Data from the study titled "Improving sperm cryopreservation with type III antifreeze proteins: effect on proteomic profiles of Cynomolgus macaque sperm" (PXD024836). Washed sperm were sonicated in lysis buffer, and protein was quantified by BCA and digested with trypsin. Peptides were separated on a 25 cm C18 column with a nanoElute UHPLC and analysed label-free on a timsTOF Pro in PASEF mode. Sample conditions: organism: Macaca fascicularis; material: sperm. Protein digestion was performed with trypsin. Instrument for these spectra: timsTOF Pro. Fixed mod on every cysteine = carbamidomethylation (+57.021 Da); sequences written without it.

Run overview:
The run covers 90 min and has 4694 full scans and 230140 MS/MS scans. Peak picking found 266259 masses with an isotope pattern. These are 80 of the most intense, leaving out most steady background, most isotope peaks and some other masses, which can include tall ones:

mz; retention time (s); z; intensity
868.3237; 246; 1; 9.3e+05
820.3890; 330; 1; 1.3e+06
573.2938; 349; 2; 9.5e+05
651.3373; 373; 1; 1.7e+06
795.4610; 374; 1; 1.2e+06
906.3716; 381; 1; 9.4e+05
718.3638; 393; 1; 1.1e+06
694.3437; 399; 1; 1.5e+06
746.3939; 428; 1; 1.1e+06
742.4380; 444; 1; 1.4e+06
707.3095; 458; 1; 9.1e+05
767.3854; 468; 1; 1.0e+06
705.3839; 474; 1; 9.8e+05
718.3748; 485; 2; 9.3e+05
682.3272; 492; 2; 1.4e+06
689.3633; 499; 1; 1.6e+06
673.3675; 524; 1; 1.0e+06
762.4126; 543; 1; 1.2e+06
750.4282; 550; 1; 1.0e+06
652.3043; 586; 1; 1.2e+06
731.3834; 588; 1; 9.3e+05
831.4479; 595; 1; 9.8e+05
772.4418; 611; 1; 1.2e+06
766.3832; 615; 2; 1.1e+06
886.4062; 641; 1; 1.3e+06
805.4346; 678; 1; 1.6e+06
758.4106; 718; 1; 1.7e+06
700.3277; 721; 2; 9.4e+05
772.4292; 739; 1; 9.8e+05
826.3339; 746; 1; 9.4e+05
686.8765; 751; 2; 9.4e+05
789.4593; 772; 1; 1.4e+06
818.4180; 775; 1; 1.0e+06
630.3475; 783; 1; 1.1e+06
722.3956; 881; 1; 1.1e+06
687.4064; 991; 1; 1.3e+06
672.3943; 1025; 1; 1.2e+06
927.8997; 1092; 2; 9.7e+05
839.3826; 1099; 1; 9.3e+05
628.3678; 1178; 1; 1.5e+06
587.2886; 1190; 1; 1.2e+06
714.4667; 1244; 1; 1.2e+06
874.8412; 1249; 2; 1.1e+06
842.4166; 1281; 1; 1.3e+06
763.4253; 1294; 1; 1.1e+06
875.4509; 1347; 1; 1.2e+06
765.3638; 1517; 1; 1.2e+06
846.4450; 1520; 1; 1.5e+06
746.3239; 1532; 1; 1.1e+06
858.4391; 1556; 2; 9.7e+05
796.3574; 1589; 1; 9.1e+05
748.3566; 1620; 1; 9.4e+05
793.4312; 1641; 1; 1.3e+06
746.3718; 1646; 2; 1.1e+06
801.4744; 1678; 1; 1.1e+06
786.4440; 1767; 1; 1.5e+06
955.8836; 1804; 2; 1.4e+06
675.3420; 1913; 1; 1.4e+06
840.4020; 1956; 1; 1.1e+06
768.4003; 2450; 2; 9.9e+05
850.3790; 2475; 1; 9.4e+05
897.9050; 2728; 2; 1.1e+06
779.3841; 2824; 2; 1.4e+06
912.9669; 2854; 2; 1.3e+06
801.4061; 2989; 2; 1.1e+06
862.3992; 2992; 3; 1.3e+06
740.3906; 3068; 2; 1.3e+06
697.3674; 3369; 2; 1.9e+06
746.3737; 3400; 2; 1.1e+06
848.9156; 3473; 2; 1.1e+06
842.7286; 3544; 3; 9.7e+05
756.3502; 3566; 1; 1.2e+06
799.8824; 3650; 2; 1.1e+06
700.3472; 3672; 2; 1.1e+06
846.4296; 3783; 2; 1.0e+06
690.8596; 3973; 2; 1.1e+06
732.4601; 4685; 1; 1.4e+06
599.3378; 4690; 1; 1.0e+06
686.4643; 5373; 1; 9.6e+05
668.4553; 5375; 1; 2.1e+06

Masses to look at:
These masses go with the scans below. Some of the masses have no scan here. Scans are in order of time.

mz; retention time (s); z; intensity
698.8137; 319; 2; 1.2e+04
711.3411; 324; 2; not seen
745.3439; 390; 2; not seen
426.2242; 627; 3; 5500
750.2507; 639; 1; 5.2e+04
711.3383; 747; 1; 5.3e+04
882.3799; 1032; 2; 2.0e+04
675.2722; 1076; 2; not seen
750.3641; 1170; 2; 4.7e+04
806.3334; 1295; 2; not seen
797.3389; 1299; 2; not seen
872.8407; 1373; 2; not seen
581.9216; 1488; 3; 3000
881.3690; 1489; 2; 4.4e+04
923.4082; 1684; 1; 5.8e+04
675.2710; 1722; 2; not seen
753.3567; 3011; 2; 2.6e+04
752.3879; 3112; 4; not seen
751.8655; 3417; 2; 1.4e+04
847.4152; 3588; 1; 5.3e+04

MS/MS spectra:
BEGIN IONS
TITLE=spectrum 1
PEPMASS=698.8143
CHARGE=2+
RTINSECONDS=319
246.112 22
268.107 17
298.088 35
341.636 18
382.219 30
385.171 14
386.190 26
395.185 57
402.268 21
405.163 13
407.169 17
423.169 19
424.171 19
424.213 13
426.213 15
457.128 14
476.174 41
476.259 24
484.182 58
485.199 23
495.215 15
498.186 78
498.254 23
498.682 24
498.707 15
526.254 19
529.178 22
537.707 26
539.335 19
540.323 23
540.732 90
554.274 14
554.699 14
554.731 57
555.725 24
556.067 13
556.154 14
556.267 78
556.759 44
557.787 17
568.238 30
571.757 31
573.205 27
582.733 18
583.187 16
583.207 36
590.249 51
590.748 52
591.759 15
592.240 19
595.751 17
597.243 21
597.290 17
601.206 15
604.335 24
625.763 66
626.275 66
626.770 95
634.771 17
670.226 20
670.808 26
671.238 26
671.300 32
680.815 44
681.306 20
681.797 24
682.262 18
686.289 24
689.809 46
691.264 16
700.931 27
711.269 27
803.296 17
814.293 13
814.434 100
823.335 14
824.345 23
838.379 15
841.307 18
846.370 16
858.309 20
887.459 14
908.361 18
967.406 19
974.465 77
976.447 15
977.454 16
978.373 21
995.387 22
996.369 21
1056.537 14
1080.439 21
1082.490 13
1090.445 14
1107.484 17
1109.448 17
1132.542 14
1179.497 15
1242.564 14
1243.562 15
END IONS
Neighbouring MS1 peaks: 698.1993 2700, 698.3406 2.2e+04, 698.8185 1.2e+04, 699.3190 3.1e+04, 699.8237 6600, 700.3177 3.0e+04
Suggested sequence: GPMHCSSTHIAAK
Est. probability: 0.99
Assignments: y4 402.268, y5 539.335, y8 814.434, y9 974.465, y10++ 556.267, y11 1242.564, b5 583.207, b8 858.309, b9 995.387, b9++ 498.186, b10++ 554.731, b11 1179.497, b11++ 590.249, b12++ 625.763, b3-H2O 268.107, b4-H2O 405.163, b10-H2O 1090.445, parent-H2O++ 689.809, b11++ 13C 590.748, y11 13C 1243.562

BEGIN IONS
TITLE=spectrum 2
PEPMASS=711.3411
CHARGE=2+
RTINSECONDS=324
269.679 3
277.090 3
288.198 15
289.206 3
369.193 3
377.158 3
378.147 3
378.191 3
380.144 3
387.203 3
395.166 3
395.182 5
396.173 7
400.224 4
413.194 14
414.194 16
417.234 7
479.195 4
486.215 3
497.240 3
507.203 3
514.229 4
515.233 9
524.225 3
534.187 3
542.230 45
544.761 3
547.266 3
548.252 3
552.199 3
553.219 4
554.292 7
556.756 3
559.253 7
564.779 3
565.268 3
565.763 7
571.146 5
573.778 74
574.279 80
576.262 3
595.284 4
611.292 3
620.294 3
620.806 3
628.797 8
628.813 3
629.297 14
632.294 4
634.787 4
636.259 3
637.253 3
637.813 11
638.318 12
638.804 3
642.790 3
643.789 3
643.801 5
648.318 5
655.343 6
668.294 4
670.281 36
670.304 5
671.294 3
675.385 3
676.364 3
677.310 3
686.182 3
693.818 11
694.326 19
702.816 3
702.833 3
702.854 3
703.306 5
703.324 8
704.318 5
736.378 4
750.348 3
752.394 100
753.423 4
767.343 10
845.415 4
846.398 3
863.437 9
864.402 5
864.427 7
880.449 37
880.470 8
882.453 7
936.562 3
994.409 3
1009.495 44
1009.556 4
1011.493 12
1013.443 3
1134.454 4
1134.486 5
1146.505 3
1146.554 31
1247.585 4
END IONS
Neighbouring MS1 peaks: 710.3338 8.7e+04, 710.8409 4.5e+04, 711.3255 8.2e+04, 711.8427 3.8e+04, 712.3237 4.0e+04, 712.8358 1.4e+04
Suggested sequence: FQHEQPTHEIR
Est. probability: 0.99
Assignments: y2 288.198, y3 417.234, y4 554.292, y5 655.343, y6 752.394, y7 880.470, y8 1009.495, y9 1146.554, y9++ 573.778, y10++ 637.813, b3 413.194, b4 542.230, b5 670.304, b6 767.343, b9 1134.486, b10 1247.585, y3-NH3 400.224, y5-NH3 638.318, y7-NH3 863.437, y9-H2O++ 564.779, y9-NH3++ 565.268, y10-H2O++ 628.813, y10-NH3++ 629.297, b3-H2O 395.182, b3-NH3 396.173, b4-H2O 524.225, parent-NH3++ 702.833, internal-QHE 395.166, y9++ 13C 574.279

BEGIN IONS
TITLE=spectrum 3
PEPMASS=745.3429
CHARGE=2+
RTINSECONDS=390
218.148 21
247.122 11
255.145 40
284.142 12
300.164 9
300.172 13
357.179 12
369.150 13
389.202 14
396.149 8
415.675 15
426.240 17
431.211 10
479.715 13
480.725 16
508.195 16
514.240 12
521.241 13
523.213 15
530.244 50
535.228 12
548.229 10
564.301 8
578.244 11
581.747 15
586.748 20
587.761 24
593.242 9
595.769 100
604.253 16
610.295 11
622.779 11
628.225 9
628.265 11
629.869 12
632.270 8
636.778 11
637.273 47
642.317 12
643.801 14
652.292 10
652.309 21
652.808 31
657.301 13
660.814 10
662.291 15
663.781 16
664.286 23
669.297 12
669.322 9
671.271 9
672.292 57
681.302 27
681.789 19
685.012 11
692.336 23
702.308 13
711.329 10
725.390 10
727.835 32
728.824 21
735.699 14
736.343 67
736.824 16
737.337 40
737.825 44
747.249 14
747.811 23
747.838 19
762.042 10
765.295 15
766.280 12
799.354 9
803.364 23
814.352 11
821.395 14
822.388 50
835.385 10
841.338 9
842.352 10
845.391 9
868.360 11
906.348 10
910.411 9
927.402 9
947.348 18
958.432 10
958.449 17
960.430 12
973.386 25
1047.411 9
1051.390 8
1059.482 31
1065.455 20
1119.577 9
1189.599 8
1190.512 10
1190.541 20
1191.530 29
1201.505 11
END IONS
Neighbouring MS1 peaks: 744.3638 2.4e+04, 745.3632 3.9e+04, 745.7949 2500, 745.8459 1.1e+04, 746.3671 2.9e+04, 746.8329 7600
Suggested sequence: WIMTHEEHHAAK
Est. probability: 0.99
Assignments: y2 218.148, y4 426.240, y6 692.336, y7 821.395, y8 958.449, y8++ 479.715, y9 1059.482, y9++ 530.244, y10 1190.541, y10++ 595.769, y11++ 652.309, b2 300.172, b3 431.211, b5 669.322, b7 927.402, b9 1201.505, b10++ 636.778, b11++ 672.292, y7-H2O 803.364, y9-H2O++ 521.241, y11-NH3++ 643.801, b4-H2O 514.240, parent-H2O++ 736.343, parent-NH3++ 736.824, internal-HEE 396.149, y11++ 13C 652.808

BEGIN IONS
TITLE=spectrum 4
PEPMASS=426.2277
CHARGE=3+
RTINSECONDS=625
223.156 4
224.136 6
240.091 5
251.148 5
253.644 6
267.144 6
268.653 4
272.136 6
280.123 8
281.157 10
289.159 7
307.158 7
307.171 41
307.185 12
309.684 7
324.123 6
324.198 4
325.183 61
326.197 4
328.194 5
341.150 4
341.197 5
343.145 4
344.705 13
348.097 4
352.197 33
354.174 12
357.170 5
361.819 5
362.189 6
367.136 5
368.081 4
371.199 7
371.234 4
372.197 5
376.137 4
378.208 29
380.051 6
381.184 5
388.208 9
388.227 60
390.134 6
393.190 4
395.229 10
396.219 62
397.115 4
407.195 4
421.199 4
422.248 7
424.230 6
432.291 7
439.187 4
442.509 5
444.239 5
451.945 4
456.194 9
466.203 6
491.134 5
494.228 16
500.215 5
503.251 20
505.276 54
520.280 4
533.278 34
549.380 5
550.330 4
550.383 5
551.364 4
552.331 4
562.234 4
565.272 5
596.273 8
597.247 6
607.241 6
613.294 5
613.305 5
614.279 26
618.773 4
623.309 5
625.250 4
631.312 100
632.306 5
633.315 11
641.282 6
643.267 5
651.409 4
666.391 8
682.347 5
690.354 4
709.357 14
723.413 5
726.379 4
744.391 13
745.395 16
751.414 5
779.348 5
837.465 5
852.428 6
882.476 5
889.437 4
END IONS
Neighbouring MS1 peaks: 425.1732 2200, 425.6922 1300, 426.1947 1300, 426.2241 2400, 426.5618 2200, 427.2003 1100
Suggested sequence: QLT[-18.0106]AHLQDVNR
Est. probability: 0.85
Next best: another sequence or form, probability 0.15
Assignments: y2 289.159, y3 388.227, y4 503.251, y5 631.312, y6 744.391, b3 325.183, b4 396.219, b5 533.278, b5++ 267.144, b8 889.437, y2-NH3 272.136, y3-NH3 371.199, y5-H2O 613.305, y5-NH3 614.279, y5-H2O++ 307.158, y6-H2O 726.379, b2-H2O 224.136, b3-H2O 307.171, b4-H2O 378.208, internal-HL 251.148, internal-LQD 357.170, internal-HLQD 494.228

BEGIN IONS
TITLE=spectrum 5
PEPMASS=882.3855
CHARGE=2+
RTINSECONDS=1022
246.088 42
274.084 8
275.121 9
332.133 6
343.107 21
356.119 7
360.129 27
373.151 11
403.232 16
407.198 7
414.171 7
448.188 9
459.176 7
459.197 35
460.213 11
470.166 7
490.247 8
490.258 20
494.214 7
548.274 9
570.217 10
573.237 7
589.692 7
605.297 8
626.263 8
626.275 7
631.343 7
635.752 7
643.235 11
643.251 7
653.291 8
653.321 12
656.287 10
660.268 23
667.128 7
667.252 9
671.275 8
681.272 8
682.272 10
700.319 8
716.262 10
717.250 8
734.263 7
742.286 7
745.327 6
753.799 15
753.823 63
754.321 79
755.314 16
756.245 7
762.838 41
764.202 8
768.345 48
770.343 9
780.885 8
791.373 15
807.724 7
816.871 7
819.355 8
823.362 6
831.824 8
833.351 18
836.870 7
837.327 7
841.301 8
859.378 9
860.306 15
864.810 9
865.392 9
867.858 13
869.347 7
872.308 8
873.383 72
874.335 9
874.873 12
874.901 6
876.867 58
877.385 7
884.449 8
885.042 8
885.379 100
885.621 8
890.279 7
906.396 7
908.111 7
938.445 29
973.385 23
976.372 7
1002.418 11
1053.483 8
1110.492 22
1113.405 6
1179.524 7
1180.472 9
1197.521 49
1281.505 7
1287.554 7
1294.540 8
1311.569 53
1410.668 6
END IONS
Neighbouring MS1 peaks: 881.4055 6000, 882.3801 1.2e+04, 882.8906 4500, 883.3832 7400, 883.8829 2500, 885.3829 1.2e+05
Suggested sequence: EKPQCQSDWQCLGK
Est. probability: 0.70
Next best: another sequence or form, probability 0.30
Assignments: y5 605.297, y6 791.373, y7 906.396, y10 1281.505, y12++ 753.823, b8 973.385, y4-NH3 460.213, b10-NH3++ 635.752, parent-H2O++ 873.383, y12++ 13C 754.321

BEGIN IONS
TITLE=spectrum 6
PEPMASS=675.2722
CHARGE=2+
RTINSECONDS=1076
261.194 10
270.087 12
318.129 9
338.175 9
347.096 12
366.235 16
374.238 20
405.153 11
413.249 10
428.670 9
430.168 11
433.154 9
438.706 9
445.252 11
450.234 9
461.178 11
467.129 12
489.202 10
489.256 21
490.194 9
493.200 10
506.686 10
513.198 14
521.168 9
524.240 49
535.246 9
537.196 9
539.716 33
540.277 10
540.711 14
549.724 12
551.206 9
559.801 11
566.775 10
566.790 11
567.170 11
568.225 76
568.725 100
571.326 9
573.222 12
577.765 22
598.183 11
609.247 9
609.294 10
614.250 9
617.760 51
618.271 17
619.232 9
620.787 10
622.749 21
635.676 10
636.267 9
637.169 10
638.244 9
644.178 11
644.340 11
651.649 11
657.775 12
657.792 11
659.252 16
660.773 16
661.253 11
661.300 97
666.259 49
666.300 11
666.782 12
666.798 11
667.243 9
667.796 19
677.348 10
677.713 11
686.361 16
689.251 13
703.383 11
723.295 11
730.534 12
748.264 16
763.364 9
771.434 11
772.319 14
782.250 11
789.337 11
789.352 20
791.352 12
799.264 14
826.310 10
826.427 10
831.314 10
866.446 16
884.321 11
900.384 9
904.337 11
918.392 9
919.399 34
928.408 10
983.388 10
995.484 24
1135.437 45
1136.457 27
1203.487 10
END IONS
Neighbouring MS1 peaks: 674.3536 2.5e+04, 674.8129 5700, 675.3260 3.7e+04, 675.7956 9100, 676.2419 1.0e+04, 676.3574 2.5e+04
Suggested sequence: DVGCEQHGEYR
Est. probability: 0.99
Assignments: y2 338.175, y4 524.240, y5 661.300, y6 789.352, y7 918.392, y8++ 539.716, y9 1135.437, y9++ 568.225, y10++ 617.760, b6 689.251, b7 826.310, b9++ 506.686, y6-NH3 772.319, y7-H2O 900.384, y10-NH3++ 609.247, b8-H2O++ 433.154, a6 661.253, parent-H2O++ 666.259, internal-GCE 347.096, y9++ 13C 568.725

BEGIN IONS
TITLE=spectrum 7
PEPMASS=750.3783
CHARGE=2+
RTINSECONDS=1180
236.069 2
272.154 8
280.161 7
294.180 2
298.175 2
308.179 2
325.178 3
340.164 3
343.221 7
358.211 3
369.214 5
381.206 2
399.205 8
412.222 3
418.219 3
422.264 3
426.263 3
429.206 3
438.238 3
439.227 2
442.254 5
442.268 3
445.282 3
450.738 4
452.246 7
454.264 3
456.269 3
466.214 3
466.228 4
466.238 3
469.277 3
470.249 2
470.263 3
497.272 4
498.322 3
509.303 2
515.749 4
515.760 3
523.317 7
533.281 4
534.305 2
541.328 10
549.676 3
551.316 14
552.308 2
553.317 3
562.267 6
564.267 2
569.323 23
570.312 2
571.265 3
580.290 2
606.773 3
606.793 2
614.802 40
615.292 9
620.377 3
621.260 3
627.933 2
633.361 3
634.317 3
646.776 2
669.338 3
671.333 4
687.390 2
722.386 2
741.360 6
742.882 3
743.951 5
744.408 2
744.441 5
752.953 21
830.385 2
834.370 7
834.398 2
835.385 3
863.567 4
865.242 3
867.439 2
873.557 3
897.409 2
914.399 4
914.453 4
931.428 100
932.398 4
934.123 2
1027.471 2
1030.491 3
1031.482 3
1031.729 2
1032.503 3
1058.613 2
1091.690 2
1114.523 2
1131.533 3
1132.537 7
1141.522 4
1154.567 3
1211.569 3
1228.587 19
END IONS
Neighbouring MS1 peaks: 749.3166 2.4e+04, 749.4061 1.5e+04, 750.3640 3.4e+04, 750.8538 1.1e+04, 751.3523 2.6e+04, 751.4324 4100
Suggested sequence: TGLPTVPSNAYSHR
Est. probability: 0.99
Assignments: y3 399.205, y4 562.267, y7 834.398, y8 931.428, y8++ 466.228, y9 1030.491, y9++ 515.760, y10 1131.533, y11 1228.587, y11++ 614.802, y12++ 671.333, b3 272.154, b4 369.214, b5 470.263, b6 569.323, b9 867.439, y3-H2O 381.206, y5-H2O 615.292, y8-NH3 914.399, y10-NH3 1114.523, y11-NH3 1211.569, b5-H2O 452.246, b6-H2O 551.316, a6 541.328, parent-H2O++ 741.360, internal-PTV-H2O 280.161, internal-PTV 298.175

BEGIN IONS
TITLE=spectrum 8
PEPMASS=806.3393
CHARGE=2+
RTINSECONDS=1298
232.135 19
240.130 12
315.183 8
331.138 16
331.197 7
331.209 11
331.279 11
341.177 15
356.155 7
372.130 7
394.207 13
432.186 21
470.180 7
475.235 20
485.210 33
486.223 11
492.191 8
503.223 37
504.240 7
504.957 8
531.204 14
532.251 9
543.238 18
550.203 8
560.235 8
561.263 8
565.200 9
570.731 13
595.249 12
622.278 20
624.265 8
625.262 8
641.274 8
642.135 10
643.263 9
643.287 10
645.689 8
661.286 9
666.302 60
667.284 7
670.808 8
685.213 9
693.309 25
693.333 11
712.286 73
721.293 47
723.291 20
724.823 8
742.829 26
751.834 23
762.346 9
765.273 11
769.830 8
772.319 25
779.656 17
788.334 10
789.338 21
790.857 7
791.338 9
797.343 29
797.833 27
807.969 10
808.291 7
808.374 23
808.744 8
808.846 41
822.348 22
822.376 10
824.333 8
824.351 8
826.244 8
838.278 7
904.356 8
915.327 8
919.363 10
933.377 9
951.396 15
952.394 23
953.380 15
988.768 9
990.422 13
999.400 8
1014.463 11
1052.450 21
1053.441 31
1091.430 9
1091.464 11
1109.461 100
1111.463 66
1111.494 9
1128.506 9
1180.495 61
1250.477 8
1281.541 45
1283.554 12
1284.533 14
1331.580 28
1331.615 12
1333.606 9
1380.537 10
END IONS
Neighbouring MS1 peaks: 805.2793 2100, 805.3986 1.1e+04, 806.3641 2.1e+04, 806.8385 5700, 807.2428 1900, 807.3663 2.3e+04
Suggested sequence: GICTAGTEEACMVGR
Est. probability: 0.99
Assignments: y2 232.135, y3 331.209, y5 622.278, y6 693.309, y7 822.348, y8 951.396, y9 1052.450, y10 1109.461, y11 1180.495, y12 1281.541, y12++ 641.274, y13++ 721.293, b3 331.138, b4 432.186, b5 503.223, b6 560.235, b7 661.286, b9 919.363, b10 990.422, b13 1380.537, y8-H2O 933.377, y10-H2O 1091.464, y13-H2O++ 712.286, b5-H2O 485.210, b7-H2O 643.287, b8-H2O 772.319, a6 532.251, parent-H2O++ 797.343, parent-NH3++ 797.833

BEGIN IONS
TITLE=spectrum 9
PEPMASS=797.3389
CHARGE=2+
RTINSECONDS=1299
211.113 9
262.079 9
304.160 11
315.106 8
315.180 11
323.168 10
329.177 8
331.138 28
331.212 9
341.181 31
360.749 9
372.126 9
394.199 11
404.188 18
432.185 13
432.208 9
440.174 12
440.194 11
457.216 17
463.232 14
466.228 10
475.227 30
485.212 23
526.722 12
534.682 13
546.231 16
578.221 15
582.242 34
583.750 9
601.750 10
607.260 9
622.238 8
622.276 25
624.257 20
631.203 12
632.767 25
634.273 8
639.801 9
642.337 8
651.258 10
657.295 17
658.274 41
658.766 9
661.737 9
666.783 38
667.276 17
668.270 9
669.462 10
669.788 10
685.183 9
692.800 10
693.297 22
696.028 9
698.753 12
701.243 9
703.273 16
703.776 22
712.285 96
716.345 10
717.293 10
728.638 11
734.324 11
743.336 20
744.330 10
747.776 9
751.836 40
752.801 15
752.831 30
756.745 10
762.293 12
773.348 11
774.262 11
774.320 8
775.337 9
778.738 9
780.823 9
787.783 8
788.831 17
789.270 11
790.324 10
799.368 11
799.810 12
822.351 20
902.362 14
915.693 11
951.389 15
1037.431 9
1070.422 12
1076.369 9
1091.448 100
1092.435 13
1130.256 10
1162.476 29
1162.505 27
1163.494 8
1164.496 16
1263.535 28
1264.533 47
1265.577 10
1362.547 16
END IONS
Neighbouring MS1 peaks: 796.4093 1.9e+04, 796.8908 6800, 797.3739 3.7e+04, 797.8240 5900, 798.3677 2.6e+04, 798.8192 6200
Against scan 8, this peptide measures about 18.00 Da lighter. Recurring here: that scan's b3, b4, y3, y5, y6, y7 and y8. Shifted by that mass, divided by the ion's charge: scan 8's b13 to 1362.547, y10 to 1091.448, y11 to 1162.505, y12 to 1263.535, y13++ to 712.285.
Suggested sequence: GICTAGT[-18.0106]EEACMVGR
Est. probability: 0.85
Next best: another sequence or form, probability 0.15
Assignments: y3 331.212, y5 622.276, y6 693.297, y7 822.351, y8 951.389, y10 1091.448, y10++ 546.231, y11 1162.505, y12 1263.535, y13++ 712.285, b3 331.138, b4 432.185, b13 1362.547, y13-H2O++ 703.273, y13-NH3++ 703.776, b5-H2O 485.212, parent-NH3++ 788.831

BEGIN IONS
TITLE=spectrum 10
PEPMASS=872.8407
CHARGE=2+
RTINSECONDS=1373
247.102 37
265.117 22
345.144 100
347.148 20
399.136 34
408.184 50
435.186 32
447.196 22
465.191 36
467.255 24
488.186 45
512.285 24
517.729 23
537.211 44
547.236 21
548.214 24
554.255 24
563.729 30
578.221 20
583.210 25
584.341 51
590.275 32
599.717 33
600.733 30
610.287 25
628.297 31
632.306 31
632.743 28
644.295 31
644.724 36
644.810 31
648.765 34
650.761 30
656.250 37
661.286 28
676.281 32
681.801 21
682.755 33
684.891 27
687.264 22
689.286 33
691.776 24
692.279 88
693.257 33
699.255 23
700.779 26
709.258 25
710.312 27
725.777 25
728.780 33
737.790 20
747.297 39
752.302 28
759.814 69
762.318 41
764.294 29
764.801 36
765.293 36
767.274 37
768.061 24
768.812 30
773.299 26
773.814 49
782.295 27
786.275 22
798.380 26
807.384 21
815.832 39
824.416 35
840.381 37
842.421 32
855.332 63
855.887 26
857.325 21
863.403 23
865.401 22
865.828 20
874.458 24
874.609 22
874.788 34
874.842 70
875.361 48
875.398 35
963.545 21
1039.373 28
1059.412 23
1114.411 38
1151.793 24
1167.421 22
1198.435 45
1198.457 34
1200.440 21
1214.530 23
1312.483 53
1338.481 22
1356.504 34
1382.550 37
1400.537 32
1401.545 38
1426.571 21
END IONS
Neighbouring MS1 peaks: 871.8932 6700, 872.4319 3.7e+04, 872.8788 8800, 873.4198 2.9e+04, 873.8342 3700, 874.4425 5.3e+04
Suggested sequence: not identified

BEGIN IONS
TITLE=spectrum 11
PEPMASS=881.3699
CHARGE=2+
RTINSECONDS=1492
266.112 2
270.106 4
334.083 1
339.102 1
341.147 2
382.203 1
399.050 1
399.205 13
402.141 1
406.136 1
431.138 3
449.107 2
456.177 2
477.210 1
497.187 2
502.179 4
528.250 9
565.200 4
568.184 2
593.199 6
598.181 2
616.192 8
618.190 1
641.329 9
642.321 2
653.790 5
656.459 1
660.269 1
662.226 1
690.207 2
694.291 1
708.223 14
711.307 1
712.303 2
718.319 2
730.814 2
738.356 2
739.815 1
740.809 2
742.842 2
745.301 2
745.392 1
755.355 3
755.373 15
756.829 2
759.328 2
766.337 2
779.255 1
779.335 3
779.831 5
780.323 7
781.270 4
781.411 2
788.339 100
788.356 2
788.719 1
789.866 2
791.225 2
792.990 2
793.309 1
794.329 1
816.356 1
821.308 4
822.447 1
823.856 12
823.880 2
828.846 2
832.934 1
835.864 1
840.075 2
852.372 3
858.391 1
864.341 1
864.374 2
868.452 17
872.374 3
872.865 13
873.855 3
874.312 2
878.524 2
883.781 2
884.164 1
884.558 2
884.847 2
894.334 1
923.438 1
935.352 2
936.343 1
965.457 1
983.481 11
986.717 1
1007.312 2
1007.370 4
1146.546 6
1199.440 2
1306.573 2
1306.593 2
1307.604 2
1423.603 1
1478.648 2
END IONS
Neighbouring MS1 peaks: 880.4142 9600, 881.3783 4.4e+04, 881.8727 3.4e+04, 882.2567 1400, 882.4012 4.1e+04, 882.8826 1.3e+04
Suggested sequence: DAPGDCYDINLESHR
Est. probability: 0.99
Assignments: y3 399.205, y4 528.250, y5 641.329, y6 755.373, y7 868.452, y8 983.481, y9 1146.546, y10 1306.593, y10++ 653.790, y11++ 711.307, y12 1478.648, y12++ 739.815, y13++ 788.339, y14++ 823.856, b4 341.147, b5 456.177, b6 616.192, b7 779.255, b9 1007.370, b14++ 794.329, y6-NH3 738.356, y8-H2O 965.457, y12-H2O++ 730.814, y13-H2O++ 779.335, y13-NH3++ 779.831, b3-H2O 266.112, b6-H2O 598.181, parent-H2O++ 872.374, parent-NH3++ 872.865, internal-PGD 270.106, internal-PGDCY 593.199, internal-PGDCYD 708.223, y10 13C 1307.604

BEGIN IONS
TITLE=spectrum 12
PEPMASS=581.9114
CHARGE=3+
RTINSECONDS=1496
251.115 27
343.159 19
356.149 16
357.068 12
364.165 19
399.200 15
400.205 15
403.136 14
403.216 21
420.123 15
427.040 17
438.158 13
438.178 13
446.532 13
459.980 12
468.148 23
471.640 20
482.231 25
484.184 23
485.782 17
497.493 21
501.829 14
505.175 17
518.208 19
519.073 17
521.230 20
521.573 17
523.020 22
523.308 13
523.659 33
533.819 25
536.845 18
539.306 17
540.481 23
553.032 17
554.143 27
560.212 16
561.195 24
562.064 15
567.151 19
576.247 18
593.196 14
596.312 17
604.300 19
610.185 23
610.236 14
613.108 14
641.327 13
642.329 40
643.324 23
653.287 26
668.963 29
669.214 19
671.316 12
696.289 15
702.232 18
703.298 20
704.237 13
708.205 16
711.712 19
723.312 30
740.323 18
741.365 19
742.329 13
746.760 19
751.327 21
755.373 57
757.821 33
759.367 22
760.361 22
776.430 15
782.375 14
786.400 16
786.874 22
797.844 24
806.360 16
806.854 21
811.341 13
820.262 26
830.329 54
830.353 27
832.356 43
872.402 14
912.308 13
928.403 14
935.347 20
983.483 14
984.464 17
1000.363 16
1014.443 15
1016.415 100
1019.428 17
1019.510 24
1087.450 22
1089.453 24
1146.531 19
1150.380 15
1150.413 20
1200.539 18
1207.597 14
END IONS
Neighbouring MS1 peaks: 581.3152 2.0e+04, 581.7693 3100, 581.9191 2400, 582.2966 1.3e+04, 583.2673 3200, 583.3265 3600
Suggested sequence: D[-18.0106]APGDCYDINLESHR
Est. probability: 0.20
Next best: DAPGD[-18.0106]CYDINLESHR, probability 0.20; another sequence or form, probability 0.60
Assignments (top candidate): y5 641.327, y6 755.373, y8 983.483, b5 438.158

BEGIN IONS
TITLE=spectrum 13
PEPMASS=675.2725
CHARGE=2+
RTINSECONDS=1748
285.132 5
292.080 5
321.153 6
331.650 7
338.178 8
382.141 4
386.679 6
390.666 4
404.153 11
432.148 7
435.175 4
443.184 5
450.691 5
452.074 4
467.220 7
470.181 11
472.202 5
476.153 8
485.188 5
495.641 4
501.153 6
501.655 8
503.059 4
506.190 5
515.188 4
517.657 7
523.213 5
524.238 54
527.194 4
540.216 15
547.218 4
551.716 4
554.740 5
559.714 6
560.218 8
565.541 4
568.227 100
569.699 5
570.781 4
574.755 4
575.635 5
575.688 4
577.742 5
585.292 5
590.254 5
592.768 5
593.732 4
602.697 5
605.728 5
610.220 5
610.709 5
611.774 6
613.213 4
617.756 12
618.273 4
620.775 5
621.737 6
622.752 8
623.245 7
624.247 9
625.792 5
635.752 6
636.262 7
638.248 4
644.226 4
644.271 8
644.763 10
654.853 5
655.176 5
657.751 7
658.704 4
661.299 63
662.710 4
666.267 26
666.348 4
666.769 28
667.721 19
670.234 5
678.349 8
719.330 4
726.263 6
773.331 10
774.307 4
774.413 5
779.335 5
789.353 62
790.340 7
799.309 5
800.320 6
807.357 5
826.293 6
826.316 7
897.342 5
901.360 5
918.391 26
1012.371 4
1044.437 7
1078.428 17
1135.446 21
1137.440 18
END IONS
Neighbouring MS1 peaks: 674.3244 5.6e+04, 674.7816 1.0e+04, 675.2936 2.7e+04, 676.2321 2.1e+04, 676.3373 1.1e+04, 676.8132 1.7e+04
Same precursor as scan 6, but 11 min later. Shared peaks include that scan's y2, y4, y5, y6, y7, y9, y9++ and y10++.
Suggested sequence: DVGCEQHGEYR
Est. probability: 0.99
Assignments: y2 338.178, y3 467.220, y4 524.238, y5 661.299, y6 789.353, y7 918.391, y8 1078.428, y9 1135.446, y9++ 568.227, y10++ 617.756, b4 432.148, b7 826.316, b9 1012.371, y2-NH3 321.153, y5-NH3 644.271, y7-NH3 901.360, y7-H2O++ 450.691, y9-NH3++ 559.714, a4 404.153, parent-H2O++ 666.267, parent-NH3++ 666.769, y9-NH3++ 13C 560.218

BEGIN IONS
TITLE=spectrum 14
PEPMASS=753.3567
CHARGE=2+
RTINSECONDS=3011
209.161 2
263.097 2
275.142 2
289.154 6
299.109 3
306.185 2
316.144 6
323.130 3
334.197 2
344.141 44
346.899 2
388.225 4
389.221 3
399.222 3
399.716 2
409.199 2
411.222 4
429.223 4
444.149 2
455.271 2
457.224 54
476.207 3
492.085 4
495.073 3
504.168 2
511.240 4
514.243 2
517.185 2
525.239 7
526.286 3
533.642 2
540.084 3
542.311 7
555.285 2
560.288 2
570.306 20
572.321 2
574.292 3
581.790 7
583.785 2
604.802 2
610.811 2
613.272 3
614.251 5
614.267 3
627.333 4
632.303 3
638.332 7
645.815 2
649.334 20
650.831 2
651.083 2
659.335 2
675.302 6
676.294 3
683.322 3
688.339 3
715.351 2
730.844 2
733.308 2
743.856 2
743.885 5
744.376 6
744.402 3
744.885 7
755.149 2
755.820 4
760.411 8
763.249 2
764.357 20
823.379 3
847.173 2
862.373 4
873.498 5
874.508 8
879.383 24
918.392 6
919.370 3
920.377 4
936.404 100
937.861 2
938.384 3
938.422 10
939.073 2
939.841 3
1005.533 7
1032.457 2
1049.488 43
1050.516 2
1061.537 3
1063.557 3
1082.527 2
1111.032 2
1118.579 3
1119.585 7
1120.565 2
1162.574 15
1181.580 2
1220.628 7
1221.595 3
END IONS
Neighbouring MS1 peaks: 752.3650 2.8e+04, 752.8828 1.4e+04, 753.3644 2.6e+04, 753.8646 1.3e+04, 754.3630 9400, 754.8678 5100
Suggested sequence: DDILLGDDGGFVNR
Est. probability: 0.99
Assignments: y3 388.225, y6 649.334, y7 764.357, y8 879.383, y9 936.404, y10 1049.488, y11 1162.574, y11++ 581.790, y12++ 638.332, b3 344.141, b4 457.224, b5 570.306, b6 627.333, y6-NH3 632.303, y9-H2O 918.392, y9-NH3 919.370, y10-NH3 1032.457, a3 316.144, a5 542.311, internal-LLGD 399.222

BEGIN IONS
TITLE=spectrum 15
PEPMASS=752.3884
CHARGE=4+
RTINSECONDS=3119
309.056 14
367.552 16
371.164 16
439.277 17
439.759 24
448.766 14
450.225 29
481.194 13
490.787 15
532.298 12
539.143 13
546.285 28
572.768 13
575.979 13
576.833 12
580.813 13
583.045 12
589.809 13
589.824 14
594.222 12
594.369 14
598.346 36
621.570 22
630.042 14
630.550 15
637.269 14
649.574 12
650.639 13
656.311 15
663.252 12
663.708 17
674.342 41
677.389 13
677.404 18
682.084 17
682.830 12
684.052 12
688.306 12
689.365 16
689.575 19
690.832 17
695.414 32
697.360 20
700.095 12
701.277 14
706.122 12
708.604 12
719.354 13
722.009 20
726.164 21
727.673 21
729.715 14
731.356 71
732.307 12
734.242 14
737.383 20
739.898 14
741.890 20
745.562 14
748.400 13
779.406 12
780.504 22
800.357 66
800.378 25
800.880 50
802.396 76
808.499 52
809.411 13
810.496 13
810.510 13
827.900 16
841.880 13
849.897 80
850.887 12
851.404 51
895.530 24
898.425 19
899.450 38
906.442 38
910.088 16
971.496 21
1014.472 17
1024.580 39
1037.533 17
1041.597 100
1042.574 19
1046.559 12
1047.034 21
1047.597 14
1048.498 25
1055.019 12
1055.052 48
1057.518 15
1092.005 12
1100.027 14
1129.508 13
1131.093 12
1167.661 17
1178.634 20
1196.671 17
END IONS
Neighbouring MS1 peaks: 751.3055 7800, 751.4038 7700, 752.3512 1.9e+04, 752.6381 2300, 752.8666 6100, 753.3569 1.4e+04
Suggested sequence: LNRPLTLSEK[+43.0058]IVYGHLDDPAGQEIER
Est. probability: 0.90
Assignments: y4 546.285, y5 674.342, y6 731.356, y7 802.396, y8 899.450, y8++ 450.225, y9 1014.472, y10 1129.508, y14++ 800.378, y15++ 849.897, y16++ 906.442, y19++ 1100.027, b5 594.369, b6 695.414, b7 808.499, b8 895.530, b9 1024.580, b10++ 598.346, b6-H2O 677.404, b8-NH3++ 439.759, b10-NH3 1178.634, b10-NH3++ 589.824, a7 780.504

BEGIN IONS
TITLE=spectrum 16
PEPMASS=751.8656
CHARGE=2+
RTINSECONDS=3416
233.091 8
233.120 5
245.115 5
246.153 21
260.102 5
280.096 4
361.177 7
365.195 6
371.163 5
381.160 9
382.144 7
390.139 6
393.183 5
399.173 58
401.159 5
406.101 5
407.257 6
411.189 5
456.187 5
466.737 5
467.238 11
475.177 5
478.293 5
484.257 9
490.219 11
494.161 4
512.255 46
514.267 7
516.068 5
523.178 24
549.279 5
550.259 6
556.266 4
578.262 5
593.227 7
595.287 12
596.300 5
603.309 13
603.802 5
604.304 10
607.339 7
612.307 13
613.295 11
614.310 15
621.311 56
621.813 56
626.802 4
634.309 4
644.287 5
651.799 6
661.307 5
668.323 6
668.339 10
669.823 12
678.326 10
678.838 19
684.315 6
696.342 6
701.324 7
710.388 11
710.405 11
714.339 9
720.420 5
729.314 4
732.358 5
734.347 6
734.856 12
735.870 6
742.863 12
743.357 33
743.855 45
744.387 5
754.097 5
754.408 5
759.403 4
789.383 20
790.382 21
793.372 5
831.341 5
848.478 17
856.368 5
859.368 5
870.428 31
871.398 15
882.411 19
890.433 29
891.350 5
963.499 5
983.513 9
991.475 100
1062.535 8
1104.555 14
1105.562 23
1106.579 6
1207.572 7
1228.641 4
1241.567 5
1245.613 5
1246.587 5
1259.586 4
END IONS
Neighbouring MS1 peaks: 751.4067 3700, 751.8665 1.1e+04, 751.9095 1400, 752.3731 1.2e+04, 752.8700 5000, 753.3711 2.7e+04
Suggested sequence: FNHLTTWLEDAR
Est. probability: 0.99
Assignments: y2 246.153, y3 361.177, y4 490.219, y5 603.309, y6 789.383, y7 890.433, y8 991.475, y9 1104.555, y10++ 621.311, y11++ 678.326, b3 399.173, b4 512.255, b5 613.295, b6 714.339, y10-H2O++ 612.307, y11-NH3++ 669.823, b3-H2O 381.160, b3-NH3 382.144, b5-H2O 595.287, b6-H2O 696.342, b7-H2O 882.411, a4 484.257, parent-H2O++ 742.863, parent-NH3++ 743.357, y10++ 13C 621.813, parent-NH3++ 13C 743.855

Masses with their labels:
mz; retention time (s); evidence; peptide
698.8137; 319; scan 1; GPMHCSSTHIAAK
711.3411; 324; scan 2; FQHEQPTHEIR
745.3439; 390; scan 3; WIMTHEEHHAAK
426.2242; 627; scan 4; QLT[-18.0106]AHLQDVNR
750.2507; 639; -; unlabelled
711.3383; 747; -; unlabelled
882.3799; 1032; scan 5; EKPQCQSDWQCLGK (uncertain)
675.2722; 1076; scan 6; DVGCEQHGEYR
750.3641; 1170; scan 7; TGLPTVPSNAYSHR
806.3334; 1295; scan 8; GICTAGTEEACMVGR
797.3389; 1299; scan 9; GICTAGT[-18.0106]EEACMVGR
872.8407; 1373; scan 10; unlabelled
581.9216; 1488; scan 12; D[-18.0106]APGDCYDINLESHR (only a guess)
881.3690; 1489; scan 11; DAPGDCYDINLESHR
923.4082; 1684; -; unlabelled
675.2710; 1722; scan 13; DVGCEQHGEYR
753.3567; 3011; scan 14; DDILLGDDGGFVNR
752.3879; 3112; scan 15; LNRPLTLSEK[+43.0058]IVYGHLDDPAGQEIER
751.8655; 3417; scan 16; FNHLTTWLEDAR
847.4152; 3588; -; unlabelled